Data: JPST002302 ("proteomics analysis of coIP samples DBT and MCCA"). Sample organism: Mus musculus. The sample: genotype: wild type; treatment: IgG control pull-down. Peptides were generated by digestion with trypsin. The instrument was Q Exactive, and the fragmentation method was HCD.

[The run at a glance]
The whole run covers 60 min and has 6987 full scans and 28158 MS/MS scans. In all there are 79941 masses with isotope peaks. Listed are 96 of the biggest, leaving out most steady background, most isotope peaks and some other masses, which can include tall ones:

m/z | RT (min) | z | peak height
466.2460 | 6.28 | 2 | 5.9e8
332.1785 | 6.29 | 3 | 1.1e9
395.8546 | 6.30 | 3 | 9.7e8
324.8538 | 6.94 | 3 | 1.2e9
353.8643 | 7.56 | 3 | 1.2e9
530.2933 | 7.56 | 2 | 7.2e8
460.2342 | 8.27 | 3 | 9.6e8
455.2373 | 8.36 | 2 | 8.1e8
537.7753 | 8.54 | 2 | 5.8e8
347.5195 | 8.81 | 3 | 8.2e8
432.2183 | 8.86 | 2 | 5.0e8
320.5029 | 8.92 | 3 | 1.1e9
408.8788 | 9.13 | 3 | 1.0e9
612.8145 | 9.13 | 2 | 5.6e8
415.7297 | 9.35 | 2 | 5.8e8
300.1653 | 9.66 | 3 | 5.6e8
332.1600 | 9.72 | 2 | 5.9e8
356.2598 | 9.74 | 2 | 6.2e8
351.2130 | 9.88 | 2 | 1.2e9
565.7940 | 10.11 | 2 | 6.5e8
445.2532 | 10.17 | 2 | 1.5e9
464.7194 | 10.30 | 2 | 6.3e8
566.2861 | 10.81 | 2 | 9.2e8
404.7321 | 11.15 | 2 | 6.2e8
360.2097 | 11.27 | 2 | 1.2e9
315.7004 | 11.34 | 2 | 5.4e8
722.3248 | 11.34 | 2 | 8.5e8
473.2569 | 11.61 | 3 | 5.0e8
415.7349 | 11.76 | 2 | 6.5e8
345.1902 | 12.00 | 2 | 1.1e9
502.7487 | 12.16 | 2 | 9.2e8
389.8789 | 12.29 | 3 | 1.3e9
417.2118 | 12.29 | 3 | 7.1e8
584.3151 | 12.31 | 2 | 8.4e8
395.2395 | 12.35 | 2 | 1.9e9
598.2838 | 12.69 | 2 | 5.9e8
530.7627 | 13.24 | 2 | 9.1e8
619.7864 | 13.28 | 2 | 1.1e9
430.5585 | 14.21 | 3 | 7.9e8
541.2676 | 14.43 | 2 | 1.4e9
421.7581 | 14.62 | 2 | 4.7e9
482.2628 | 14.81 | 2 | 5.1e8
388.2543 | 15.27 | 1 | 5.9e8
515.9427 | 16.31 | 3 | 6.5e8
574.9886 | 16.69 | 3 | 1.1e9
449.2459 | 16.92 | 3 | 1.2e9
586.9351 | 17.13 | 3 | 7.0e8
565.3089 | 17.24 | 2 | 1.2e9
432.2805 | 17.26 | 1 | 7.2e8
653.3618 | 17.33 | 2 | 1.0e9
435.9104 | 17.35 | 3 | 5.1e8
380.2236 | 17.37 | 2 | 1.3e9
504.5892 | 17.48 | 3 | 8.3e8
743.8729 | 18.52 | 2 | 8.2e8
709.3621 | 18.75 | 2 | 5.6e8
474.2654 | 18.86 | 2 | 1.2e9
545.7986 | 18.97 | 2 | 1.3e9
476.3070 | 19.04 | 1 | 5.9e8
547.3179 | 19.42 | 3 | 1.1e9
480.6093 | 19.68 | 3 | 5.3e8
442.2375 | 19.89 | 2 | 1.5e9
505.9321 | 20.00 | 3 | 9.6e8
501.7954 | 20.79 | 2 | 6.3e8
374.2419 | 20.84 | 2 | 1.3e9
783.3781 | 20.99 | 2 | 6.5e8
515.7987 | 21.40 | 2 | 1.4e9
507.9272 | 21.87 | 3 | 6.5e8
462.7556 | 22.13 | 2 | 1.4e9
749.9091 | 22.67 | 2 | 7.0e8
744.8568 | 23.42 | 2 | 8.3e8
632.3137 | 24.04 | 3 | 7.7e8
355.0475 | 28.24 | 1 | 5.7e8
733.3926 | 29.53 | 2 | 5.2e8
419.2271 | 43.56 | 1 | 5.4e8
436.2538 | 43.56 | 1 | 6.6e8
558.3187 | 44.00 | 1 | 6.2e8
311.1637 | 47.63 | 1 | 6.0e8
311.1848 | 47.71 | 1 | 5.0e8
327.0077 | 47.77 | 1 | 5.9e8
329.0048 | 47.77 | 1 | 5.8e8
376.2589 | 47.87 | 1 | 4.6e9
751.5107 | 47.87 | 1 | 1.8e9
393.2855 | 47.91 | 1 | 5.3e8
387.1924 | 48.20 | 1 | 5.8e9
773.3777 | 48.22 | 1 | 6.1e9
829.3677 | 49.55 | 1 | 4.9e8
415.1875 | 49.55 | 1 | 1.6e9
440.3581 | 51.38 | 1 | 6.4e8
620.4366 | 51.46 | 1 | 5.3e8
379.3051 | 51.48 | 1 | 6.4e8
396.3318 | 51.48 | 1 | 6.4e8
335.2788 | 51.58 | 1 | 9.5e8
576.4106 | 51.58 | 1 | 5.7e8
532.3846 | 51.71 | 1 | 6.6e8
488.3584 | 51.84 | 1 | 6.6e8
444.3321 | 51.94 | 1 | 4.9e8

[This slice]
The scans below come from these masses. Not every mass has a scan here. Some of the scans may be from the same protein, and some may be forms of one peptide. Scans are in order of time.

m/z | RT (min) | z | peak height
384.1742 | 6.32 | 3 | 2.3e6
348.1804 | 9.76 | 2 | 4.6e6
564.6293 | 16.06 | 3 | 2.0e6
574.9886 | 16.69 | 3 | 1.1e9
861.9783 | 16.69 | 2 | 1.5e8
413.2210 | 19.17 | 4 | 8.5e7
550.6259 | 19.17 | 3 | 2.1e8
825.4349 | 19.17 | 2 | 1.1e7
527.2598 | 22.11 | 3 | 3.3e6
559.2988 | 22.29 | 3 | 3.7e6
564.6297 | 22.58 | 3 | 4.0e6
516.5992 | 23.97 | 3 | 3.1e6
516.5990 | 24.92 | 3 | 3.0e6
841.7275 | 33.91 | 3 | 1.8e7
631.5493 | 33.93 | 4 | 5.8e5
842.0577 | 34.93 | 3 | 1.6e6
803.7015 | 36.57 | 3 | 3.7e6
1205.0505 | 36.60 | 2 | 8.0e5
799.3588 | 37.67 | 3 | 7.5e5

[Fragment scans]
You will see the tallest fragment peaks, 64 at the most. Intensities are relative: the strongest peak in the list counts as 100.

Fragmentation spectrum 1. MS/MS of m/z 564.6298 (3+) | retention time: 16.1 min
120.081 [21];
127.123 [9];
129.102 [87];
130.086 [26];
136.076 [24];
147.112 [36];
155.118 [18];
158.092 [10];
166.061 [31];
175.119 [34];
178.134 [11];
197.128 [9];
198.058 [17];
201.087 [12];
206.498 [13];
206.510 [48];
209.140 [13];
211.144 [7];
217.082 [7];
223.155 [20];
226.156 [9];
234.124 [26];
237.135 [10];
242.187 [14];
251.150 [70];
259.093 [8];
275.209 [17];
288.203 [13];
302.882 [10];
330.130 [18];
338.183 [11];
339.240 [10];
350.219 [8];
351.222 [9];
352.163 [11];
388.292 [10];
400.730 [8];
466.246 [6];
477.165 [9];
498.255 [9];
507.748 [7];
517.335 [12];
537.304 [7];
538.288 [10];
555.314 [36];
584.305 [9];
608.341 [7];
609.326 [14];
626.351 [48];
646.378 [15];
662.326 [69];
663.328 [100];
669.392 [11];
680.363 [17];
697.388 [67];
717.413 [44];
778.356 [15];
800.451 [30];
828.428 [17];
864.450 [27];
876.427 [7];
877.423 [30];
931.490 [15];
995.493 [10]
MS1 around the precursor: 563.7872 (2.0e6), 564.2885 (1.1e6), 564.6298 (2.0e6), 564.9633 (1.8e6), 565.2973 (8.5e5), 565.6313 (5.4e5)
Putative IDs:
1. (+26)-KAITDAAMM(ox)AEELKK - 90%
Peak assignments:
- 129.102: y1-H2O
- 697.388: b7
- 626.351: b6
- 717.413: y6
- 555.314: b5
- 147.112: y1
- 800.451: y7-CH4SO
- 864.450: y7
- 130.086: y1-NH3
- 330.130: internal-AEE
- 155.118: b1
- 828.428: b8
- 275.209: y2
- 680.363: b7-NH3
- 646.378: y5
- 931.490: y8-CH4SO
- 609.326: b6-NH3
- 517.335: y4
- 669.392: a7
- 339.240: b3
- 538.288: b5-NH3
- 388.292: y3
- 995.493: y8
- 498.255: y8 2+
- 477.165: internal-M(ox)AEE
- 127.123: a1
- 226.156: b2
- 608.341: b6-H2O
- 537.304: b5-H2O

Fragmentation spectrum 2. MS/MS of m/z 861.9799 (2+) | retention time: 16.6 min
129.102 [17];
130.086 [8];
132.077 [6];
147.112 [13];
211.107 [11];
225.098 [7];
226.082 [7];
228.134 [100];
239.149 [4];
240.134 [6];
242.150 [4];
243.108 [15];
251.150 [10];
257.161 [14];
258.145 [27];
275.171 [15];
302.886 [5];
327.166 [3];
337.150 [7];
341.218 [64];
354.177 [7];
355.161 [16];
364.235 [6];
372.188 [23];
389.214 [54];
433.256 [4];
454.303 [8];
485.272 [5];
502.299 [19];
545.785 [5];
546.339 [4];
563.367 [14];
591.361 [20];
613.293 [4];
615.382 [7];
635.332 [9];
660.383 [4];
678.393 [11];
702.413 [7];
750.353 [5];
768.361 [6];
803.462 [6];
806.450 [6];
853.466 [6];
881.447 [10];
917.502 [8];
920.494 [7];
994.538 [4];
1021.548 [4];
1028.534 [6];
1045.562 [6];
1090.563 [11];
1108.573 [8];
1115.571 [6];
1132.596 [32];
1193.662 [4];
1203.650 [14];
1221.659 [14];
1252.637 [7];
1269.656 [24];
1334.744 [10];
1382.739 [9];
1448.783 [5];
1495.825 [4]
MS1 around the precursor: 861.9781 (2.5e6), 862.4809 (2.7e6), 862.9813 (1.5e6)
Putative IDs:
1. VQLLHSQNTSLINQK - 99%
Peak assignments:
- 228.134: b2
- 341.218: b3
- 389.214: y3
- 1132.596: y10
- 258.145: y2-NH3
- 1269.656: y11
- 372.188: y3-NH3
- 591.361: b5
- 502.299: y4
- 129.102: y1-H2O
- 243.108: internal-QN
- 275.171: y2
- 1203.650: b11-H2O
- 1221.659: b11
- 563.367: a5
- 257.161: y2-H2O
- 147.112: y1
- 1090.563: b10-H2O
- 211.107: b2-NH3
- 678.393: b6
- 1334.744: b12
- 251.150: internal-LH
- 635.332: y11 2+
- 1382.739: y12
- 1108.573: b10
- 454.303: b4
- 130.086: y1-NH3
- 917.502: y8
- 920.494: b8
- 615.382: y5
- 1252.637: y11-NH3
- 225.098: internal-HS
- 702.413: y6
- 1028.534: y9-NH3
- 853.466: parent-NH3 2+
- 364.235: internal-LLH
- 806.450: b7
- 1115.571: y10-NH3
- 803.462: y7
- 1045.562: y9
- 485.272: y4-NH3
- 1448.783: b13
- 545.785: b10-H2O 2+
- 1021.548: b9
- 1495.825: y13
- 1193.662: a11
- 242.150: internal-QL
- 660.383: b6-H2O

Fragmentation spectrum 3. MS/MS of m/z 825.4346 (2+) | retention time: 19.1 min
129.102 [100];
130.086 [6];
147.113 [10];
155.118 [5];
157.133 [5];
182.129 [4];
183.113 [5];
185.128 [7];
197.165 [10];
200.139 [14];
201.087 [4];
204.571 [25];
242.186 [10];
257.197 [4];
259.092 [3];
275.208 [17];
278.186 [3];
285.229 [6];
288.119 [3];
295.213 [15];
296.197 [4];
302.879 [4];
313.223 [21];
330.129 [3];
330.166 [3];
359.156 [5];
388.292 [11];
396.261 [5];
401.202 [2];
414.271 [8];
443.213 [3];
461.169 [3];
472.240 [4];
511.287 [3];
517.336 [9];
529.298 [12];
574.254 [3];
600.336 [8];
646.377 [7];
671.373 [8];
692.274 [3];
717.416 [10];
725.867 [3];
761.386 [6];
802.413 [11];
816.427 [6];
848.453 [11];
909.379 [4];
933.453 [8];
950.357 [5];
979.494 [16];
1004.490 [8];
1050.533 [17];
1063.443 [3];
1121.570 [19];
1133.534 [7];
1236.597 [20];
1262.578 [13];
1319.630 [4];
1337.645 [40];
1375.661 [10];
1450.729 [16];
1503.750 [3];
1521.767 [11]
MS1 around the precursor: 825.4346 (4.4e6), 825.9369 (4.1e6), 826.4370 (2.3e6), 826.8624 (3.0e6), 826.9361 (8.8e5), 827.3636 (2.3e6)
Compared with scan 1, the neutral mass is about 42.01 Da lighter. Recurring here: scan 1's y1, y2, y3, y4, y5 and y6.
Putative IDs:
1. KAITDAAMMAEELKK - 99%
Peak assignments:
- 129.102: y1-H2O
- 1337.645: y12
- 313.223: b3
- 1236.597: y11
- 1121.570: y10
- 275.208: y2
- 1050.533: y9
- 979.494: y8
- 1450.729: y13
- 295.213: b3-H2O
- 200.139: b2
- 1262.578: b12
- 529.298: b5
- 802.413: b8
- 1521.767: y14
- 848.453: y7
- 388.292: y3
- 717.416: y6
- 242.186: internal-LK
- 147.113: y1
- 1375.661: b13
- 517.336: y4
- 933.453: b9
- 1004.490: b10
- 671.373: b7
- 414.271: b4
- 600.336: b6
- 646.377: y5
- 1133.534: b11
- 185.128: internal-AI
- 761.386: y14 2+
- 285.229: a3
- 816.427: parent-H2O 2+
- 130.086: y1-NH3
- 157.133: internal-AI-CO
- 396.261: b4-H2O
- 183.113: b2-NH3
- 359.156: internal-TDAA
- 182.129: b2-H2O
- 257.197: y2-H2O
- 296.197: b3-NH3
- 201.087: internal-AE
- 1319.630: y12-H2O
- 511.287: b5-H2O
- 725.867: y13 2+
- 330.129: internal-AEE
- 461.169: internal-MAEE
- 259.092: internal-EE
- 443.213: internal-AEEL
- 1503.750: b14
- 288.119: internal-TDA
- 330.166: internal-ITD
- 401.202: internal-AITD

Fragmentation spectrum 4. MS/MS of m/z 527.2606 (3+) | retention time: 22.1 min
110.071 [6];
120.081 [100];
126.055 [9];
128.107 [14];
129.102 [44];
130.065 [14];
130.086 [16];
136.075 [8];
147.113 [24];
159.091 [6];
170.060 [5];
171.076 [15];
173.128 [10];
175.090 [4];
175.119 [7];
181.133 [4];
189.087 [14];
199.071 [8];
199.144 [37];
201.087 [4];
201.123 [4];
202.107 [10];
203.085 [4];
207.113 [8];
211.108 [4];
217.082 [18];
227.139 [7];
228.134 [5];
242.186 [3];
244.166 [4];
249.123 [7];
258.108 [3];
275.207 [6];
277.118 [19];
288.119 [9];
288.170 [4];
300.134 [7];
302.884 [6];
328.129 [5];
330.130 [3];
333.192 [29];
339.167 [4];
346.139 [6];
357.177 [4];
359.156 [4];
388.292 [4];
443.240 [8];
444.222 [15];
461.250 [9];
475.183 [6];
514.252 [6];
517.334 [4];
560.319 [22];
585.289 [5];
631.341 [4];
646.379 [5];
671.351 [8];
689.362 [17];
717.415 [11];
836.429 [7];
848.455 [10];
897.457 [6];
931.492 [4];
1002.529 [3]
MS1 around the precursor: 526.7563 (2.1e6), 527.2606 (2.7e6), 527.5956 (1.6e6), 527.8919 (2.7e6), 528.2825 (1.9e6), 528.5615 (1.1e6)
Against scan 3, the neutral mass is about 70.09 Da lighter. Shared peaks include that scan's y1, y2, y3, y4, y5, y6 and y7.
Putative IDs:
1. (ac)-AITDAAM(ox)MAEELKK - 85%
2. anything else - 15%
Peak assignments:
- 129.102: y1-H2O
- 199.144: a2
- 147.113: y1
- 130.086: y1-NH3
- 717.415: y6
- 848.455: y7
- 227.139: b2
- 275.207: y2
- 514.252: b5
- 646.379: y5
- 585.289: b6
- 388.292: y3
- 517.334: y4
- 931.492: y8-CH4SO
- 1002.529: y9-CH4SO

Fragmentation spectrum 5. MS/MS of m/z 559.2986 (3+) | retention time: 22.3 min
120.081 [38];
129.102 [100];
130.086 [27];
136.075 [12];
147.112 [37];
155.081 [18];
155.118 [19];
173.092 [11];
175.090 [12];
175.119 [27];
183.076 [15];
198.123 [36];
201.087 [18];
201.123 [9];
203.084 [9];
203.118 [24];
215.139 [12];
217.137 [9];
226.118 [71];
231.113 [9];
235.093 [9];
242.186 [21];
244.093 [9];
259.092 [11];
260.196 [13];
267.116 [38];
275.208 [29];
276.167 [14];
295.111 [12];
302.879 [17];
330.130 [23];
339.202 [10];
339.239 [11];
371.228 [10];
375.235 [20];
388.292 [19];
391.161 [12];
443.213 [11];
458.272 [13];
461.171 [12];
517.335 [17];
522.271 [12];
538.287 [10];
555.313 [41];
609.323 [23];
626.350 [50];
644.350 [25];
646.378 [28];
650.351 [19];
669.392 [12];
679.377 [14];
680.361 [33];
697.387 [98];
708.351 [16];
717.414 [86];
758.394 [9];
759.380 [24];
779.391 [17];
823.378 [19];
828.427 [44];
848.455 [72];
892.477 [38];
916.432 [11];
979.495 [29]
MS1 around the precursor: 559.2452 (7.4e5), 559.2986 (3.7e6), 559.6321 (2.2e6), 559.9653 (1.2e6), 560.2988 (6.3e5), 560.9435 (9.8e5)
Relative to scan 1, the neutral mass is about 15.99 Da lighter. Recurring here: that scan's b7, b8, y1, y2, y3, y4, y5 and y6. Shifted by that mass: that scan's y7 to 848.455, y8 to 979.495.
Putative IDs:
1. (+26)-KAITDAAMMAEELKK - 90%
Peak assignments:
- 129.102: y1-H2O
- 697.387: b7
- 717.414: y6
- 848.455: y7
- 626.350: b6
- 828.427: b8
- 555.313: b5
- 147.112: y1
- 680.361: b7-NH3
- 275.208: y2
- 979.495: y8
- 646.378: y5
- 130.086: y1-NH3
- 330.130: internal-AEE
- 609.323: b6-NH3
- 242.186: internal-LK
- 388.292: y3
- 155.118: b1
- 201.087: internal-AE
- 517.335: y4
- 183.076: internal-AE-H2O
- 679.377: b7-H2O
- 669.392: a7
- 461.171: internal-MAEE
- 215.139: internal-IT
- 175.090: internal-AM-CO
- 173.092: internal-AE-CO
- 443.213: internal-AEEL
- 259.092: internal-EE
- 339.239: b3
- 371.228: internal-ELK
- 538.287: b5-NH3
- 203.084: internal-AM

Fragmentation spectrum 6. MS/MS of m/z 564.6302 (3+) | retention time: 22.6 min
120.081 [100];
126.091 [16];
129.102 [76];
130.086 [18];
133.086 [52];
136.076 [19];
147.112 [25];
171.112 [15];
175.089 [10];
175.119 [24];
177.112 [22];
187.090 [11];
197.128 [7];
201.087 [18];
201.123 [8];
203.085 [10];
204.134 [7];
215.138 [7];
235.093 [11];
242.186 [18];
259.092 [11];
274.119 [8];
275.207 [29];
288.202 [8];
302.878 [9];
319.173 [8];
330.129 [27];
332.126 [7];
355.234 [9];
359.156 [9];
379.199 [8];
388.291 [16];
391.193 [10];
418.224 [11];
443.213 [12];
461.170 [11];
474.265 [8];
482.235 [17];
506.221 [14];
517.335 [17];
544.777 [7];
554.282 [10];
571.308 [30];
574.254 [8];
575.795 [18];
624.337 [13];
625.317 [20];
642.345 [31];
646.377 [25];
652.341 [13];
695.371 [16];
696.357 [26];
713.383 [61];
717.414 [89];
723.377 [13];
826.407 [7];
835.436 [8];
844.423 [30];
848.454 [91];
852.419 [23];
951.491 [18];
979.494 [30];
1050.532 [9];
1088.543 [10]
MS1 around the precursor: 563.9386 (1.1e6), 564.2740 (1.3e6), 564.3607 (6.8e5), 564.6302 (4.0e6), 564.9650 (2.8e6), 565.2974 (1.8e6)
Compared with scan 3, this peptide measures about 42.01 Da heavier. Recurring here: that scan's y2, y3, y4, y5, y6, y7, y8 and y9. Shifted by that mass: scan 3's b3 to 355.234, b5 to 571.308, b6 to 642.345, b7 to 713.383, b8 to 844.423.
Putative IDs:
1. (ac)-KAITDAAMMAEELKK - 90%
Peak assignments:
- 848.454: y7
- 717.414: y6
- 129.102: y1-H2O
- 713.383: b7
- 642.345: b6
- 979.494: y8
- 571.308: b5
- 844.423: b8
- 275.207: y2
- 330.129: internal-AEE
- 696.357: b7-NH3
- 147.112: y1
- 646.377: y5
- 625.317: b6-NH3
- 130.086: y1-NH3
- 201.087: internal-AE
- 242.186: internal-LK
- 517.335: y4
- 388.291: y3
- 695.371: b7-H2O
- 171.112: b1
- 624.337: b6-H2O
- 443.213: internal-AEEL
- 259.092: internal-EE
- 461.170: internal-MAEE
- 554.282: b5-NH3
- 203.085: internal-AM
- 175.089: internal-AM-CO
- 1050.532: y9
- 355.234: b3
- 359.156: internal-TDAA
- 826.407: b8-H2O
- 332.126: internal-MAE
- 215.138: internal-IT
- 197.128: internal-IT-H2O

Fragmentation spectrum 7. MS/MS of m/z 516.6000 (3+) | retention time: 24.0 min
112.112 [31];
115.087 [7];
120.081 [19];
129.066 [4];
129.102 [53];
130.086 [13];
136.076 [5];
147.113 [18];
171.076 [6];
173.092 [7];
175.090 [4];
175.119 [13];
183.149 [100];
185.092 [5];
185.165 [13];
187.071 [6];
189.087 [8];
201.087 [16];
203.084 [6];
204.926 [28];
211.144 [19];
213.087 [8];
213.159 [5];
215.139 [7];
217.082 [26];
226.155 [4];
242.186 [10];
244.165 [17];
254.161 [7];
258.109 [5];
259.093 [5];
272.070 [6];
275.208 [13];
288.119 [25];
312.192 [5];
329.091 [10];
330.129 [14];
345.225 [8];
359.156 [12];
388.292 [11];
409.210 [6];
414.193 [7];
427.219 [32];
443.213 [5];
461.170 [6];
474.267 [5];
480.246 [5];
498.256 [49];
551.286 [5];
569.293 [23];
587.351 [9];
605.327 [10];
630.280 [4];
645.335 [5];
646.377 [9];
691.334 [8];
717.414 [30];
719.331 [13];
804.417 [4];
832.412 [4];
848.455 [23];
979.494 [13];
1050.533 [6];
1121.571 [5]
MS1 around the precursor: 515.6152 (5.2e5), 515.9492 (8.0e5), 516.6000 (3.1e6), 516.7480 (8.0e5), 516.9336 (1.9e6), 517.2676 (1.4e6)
Relative to scan 5, the neutral mass is about 128.10 Da lighter. Recurring here: scan 5's y1, y2, y3, y5, y6, y7 and y8. Shifted by that mass: that scan's b3 to 211.144 (b2 here), b5 to 427.219 (b4 here), b6 to 498.256 (b5 here), b7 to 569.293 (b6 here).
Putative IDs:
1. (+26)-AITDAAMMAEELKK - 90%
Peak assignments:
- 183.149: a2
- 129.102: y1-H2O
- 498.256: b5
- 427.219: b4
- 717.414: y6
- 217.082: internal-TD
- 288.119: internal-TDA
- 569.293: b6
- 848.455: y7
- 211.144: b2
- 147.113: y1
- 201.087: internal-AE
- 330.129: internal-AEE
- 979.494: y8
- 130.086: y1-NH3
- 275.208: y2
- 359.156: internal-TDAA
- 388.292: y3
- 242.186: internal-LK
- 646.377: y5
- 189.087: internal-TD-CO
- 215.139: internal-IT
- 173.092: internal-AE-CO
- 1050.533: y9
- 461.170: internal-MAEE
- 409.210: b4-H2O
- 203.084: internal-AM
- 187.071: internal-DA
- 551.286: b6-H2O
- 259.093: internal-EE
- 480.246: b5-H2O
- 312.192: b3
- 443.213: internal-AEEL
- 258.109: internal-DAA
- 1121.571: y10
- 175.090: internal-AM-CO

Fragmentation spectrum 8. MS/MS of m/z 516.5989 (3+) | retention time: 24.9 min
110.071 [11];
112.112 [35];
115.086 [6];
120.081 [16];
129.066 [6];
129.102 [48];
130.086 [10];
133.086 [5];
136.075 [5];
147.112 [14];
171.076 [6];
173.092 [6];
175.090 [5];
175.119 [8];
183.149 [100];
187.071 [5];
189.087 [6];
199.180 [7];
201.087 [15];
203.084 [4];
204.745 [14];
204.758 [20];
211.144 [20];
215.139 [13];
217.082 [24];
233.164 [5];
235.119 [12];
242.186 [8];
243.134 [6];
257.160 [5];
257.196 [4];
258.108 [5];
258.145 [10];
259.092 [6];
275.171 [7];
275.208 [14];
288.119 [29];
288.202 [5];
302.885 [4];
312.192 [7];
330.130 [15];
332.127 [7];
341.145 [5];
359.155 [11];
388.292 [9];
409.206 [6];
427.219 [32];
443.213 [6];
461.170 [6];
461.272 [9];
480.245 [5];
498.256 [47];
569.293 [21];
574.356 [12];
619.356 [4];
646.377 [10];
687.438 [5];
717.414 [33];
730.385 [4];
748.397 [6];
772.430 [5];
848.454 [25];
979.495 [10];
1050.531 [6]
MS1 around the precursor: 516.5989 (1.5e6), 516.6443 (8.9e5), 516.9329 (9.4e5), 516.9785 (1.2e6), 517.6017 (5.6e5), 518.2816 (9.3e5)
Same precursor as scan 7. Recurring here: that scan's y1, y2, y3, y5, y6, y7, y8 and y9.
Putative IDs:
1. (+26)-AITDAAMMAEELKK - 90%
Peak assignments:
- 183.149: a2
- 129.102: y1-H2O
- 498.256: b5
- 717.414: y6
- 427.219: b4
- 288.119: internal-TDA
- 848.454: y7
- 217.082: internal-TD
- 569.293: b6
- 211.144: b2
- 330.130: internal-AEE
- 201.087: internal-AE
- 147.112: y1
- 275.208: y2
- 215.139: internal-IT
- 359.155: internal-TDAA
- 646.377: y5
- 130.086: y1-NH3
- 979.495: y8
- 388.292: y3
- 242.186: internal-LK
- 312.192: b3
- 332.127: internal-MAE
- 461.170: internal-MAEE
- 189.087: internal-TD-CO
- 259.092: internal-EE
- 409.206: b4-H2O
- 243.134: internal-EL
- 443.213: internal-AEEL
- 173.092: internal-AE-CO
- 1050.531: y9
- 480.245: b5-H2O
- 175.090: internal-AM-CO
- 258.108: internal-DAA
- 187.071: internal-DA
- 203.084: internal-AM
- 257.196: y2-H2O

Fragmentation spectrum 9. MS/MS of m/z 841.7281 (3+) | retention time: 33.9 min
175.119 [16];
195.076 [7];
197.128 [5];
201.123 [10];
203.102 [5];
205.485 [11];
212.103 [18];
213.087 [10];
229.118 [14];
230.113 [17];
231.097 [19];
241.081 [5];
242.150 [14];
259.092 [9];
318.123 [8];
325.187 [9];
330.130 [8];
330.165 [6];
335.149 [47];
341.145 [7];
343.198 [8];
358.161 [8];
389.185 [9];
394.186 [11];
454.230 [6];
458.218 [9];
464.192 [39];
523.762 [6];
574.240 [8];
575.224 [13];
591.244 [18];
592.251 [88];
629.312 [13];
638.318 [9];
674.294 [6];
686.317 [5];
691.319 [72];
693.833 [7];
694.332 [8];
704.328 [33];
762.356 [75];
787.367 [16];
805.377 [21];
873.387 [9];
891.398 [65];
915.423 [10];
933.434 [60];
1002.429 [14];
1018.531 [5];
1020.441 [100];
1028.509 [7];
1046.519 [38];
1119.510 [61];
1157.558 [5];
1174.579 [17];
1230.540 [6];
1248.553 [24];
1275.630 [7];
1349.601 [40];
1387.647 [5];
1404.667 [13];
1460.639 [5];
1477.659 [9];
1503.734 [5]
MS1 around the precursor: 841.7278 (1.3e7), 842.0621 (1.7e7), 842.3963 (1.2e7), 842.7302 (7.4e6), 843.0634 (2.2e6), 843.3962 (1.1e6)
Putative IDs:
1. KMESDLTQLQTEVEEAVQEC(cam)R - 99%
Peak assignments:
- 1020.441: y8
- 592.251: y4
- 762.356: y6
- 691.319: y5
- 891.398: y7
- 1119.510: y9
- 933.434: b8
- 335.149: y2
- 1349.601: y11
- 464.192: y3
- 1046.519: b9
- 704.328: b6
- 1248.553: y10
- 805.377: b7
- 231.097: internal-TE
- 591.244: b5
- 212.103: internal-TQ-H2O
- 1174.579: b10
- 230.113: internal-TQ
- 787.367: b7-H2O
- 175.119: y1
- 242.150: internal-QL
- 229.118: internal-DL
- 1002.429: y8-H2O
- 575.224: y4-NH3
- 1404.667: b12
- 629.312: b11-H2O 2+
- 394.186: b7-H2O 2+
- 915.423: b8-H2O
- 201.123: internal-DL-CO
- 213.087: internal-TE-H2O
- 458.218: b8-H2O 2+
- 325.187: internal-LTQ-H2O
- 1477.659: y12
- 638.318: b11 2+
- 259.092: internal-EE
- 389.185: b3
- 873.387: y7-H2O
- 694.332: b12-H2O 2+ isotope
- 343.198: internal-LTQ
- 574.240: y4-H2O
- 358.161: internal-EVE
- 318.123: y2-NH3
- 330.130: internal-EEA
- 693.833: b12-H2O 2+
- 1028.509: b9-H2O
- 1275.630: b11
- 1230.540: y10-H2O
- 674.294: y5-NH3
- 523.762: b9 2+
- 330.165: internal-DLT
- 1460.639: y12-NH3
- 241.081: internal-EE-H2O
- 1157.558: b10-NH3
- 203.102: internal-TE-CO
- 686.317: b6-H2O
- 1503.734: b13
- 1387.647: b12-NH3

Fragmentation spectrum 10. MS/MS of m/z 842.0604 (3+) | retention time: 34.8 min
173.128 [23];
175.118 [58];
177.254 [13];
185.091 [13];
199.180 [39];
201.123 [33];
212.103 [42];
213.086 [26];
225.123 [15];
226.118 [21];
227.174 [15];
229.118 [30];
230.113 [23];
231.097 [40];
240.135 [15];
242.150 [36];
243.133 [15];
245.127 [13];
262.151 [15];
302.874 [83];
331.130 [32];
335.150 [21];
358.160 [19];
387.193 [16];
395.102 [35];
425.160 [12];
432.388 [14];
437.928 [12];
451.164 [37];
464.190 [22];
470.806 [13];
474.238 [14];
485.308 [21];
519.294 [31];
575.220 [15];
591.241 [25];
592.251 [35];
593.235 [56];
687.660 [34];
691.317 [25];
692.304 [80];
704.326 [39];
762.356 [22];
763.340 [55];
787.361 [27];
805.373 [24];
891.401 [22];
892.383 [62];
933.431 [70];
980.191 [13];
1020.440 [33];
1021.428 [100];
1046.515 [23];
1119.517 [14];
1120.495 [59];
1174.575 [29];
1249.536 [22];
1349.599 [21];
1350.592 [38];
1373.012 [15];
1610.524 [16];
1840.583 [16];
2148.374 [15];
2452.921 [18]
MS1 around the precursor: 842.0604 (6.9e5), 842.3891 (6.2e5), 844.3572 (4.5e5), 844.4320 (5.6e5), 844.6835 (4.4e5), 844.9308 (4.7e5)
Relative to scan 9, this peptide measures about 1.00 Da heavier. Shared peaks include that scan's b6, b7, b8, b9, b10, y1, y2 and y3. Moved by the same mass: that scan's y4 to 593.235, y5 to 692.304, y6 to 763.340, y7 to 892.383, y8 to 1021.428.
Putative IDs:
1. KMESDLTQLQTEVEEAVQ(deam)EC(cam)R - 95%
Peak assignments:
- 1021.428: y8
- 692.304: y5
- 933.431: b8
- 892.383: y7
- 1120.495: y9
- 175.118: y1
- 593.235: y4
- 763.340: y6
- 212.103: internal-TQ-H2O
- 231.097: internal-TE
- 704.326: b6
- 1350.592: y11
- 242.150: internal-QL
- 201.123: internal-DL-CO
- 229.118: internal-DL
- 1174.575: b10
- 787.361: b7-H2O
- 213.086: internal-TE-H2O
- 591.241: b5
- 805.373: b7
- 230.113: internal-TQ
- 1046.515: b9
- 464.190: y3
- 1249.536: y10
- 335.150: y2
- 358.160: internal-EVE
- 575.220: y4-H2O

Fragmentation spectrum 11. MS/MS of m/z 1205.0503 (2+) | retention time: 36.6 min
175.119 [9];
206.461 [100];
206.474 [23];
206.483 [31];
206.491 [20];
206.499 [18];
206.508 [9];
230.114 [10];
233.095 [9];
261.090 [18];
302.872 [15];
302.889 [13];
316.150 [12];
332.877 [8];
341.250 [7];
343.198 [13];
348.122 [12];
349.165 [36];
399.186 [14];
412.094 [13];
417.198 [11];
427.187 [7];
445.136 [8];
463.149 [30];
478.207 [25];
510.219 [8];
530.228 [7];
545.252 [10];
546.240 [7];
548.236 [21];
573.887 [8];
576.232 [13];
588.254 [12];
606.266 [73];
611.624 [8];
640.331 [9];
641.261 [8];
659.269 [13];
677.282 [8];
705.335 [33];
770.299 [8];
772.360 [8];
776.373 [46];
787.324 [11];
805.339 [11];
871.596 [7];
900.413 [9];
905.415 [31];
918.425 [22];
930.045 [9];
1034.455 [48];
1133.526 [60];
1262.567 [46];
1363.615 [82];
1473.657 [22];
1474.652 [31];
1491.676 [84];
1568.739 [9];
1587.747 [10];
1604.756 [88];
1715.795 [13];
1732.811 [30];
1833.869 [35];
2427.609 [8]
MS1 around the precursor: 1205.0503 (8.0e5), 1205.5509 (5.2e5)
Putative IDs:
1. MESDLTQLQTEVEEAVQEC(pam)R - 90%
Peak assignments:
- 1604.756: y13
- 1491.676: y12
- 1363.615: y11
- 606.266: y4
- 1133.526: y9
- 1034.455: y8
- 1262.567: y10
- 776.373: y6
- 349.165: y2
- 1833.869: y15
- 705.335: y5
- 1474.652: y12-NH3
- 905.415: y7
- 463.149: b4
- 1732.811: y14
- 478.207: y3
- 1473.657: y12-H2O
- 918.425: b8
- 548.236: a5
- 261.090: b2
- 343.198: internal-LTQ
- 576.232: b5
- 659.269: b6-H2O
- 1715.795: y14-NH3
- 348.122: b3
- 588.254: y4-H2O
- 316.150: internal-SDL
- 787.324: b7-H2O
- 805.339: b7
- 417.198: internal-SDLT
- 230.114: internal-TQ
- 175.119: y1
- 233.095: a2
- 900.413: b8-H2O
- 677.282: b6
- 445.136: b4-H2O

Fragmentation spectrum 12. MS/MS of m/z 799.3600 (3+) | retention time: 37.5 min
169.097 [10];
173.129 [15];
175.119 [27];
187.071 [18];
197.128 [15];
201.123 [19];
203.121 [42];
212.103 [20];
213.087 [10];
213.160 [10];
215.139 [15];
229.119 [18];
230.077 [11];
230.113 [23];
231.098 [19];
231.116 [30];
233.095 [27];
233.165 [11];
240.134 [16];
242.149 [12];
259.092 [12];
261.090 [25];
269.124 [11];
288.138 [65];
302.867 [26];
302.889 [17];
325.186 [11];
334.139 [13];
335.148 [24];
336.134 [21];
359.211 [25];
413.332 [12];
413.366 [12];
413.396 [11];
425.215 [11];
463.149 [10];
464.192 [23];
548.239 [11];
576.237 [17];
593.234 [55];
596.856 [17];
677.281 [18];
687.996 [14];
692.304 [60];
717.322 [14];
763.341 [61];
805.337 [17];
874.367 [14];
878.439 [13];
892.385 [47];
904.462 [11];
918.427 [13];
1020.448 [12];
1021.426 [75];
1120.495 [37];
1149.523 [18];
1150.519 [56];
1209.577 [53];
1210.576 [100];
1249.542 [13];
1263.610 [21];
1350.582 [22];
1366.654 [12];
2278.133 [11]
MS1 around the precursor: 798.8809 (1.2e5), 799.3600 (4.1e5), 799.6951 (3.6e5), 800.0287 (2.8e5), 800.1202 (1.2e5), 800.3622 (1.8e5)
Relative to scan 10, this peptide measures about 128.10 Da lighter. Shared peaks include that scan's y4, y5, y6, y7, y8, y9, y10 and y11. Moved by the same mass: scan 10's b5 to 463.149 (b4 here), b6 to 576.237 (b5 here), b7 to 677.281 (b6 here), b8 to 805.337 (b7 here), b9 to 918.427 (b8 here).
Putative IDs:
1. MESDLTQLQTEVEEAVQ(deam)EC(cam)R - 99%
Peak assignments:
- 1021.426: y8
- 763.341: y6
- 692.304: y5
- 593.234: y4
- 892.385: y7
- 1120.495: y9
- 175.119: y1
- 233.095: a2
- 261.090: b2
- 335.148: y2
- 464.192: y3
- 1350.582: y11
- 677.281: b6
- 576.237: b5
- 805.337: b7
- 874.367: y7-H2O
- 918.427: b8
- 1249.542: y10
- 548.239: a5
- 463.149: b4

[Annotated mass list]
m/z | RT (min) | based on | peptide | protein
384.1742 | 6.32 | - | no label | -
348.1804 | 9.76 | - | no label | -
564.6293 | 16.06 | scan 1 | (+26)-KAITDAAMM(ox)AEELKK | Myh6 (or a close relative)
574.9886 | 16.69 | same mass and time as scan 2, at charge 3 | VQLLHSQNTSLINQK | Myh6 (or a close relative)
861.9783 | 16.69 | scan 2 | VQLLHSQNTSLINQK | Myh6 (or a close relative)
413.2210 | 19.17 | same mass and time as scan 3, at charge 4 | KAITDAAMMAEELKK | Myh6 (or a close relative)
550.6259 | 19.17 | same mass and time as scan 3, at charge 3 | KAITDAAMMAEELKK | Myh6 (or a close relative)
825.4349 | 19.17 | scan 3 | KAITDAAMMAEELKK | Myh6 (or a close relative)
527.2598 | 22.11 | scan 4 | (ac)-AITDAAM(ox)MAEELKK | Myh6 (or a close relative)
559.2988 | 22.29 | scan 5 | (+26)-KAITDAAMMAEELKK | Myh6 (or a close relative)
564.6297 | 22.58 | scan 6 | (ac)-KAITDAAMMAEELKK | Myh6 (or a close relative)
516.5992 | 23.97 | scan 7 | (+26)-AITDAAMMAEELKK | Myh6 (or a close relative)
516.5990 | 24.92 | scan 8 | (+26)-AITDAAMMAEELKK | Myh6 (or a close relative)
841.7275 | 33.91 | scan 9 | KMESDLTQLQTEVEEAVQEC(cam)R | Myh6
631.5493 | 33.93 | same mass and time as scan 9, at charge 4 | KMESDLTQLQTEVEEAVQEC(cam)R | Myh6
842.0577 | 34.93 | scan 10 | KMESDLTQLQTEVEEAVQ(deam)EC(cam)R | Myh6
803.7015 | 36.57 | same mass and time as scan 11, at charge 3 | MESDLTQLQTEVEEAVQEC(pam)R | Myh6
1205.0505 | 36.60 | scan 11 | MESDLTQLQTEVEEAVQEC(pam)R | Myh6
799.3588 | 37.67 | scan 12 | MESDLTQLQTEVEEAVQ(deam)EC(cam)R | Myh6

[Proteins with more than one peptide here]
- Scans 1, 2, 3, 4, 5, 6, 7, 8, 9, 10, 11 and 12: 5 peptides of Myosin-6 (Myh6, Q02566). These scans cover residues 1715-1729, 1731-1751 and 1759-1773 of its 1938 residues. 3 of the peptides could also come from a close relative.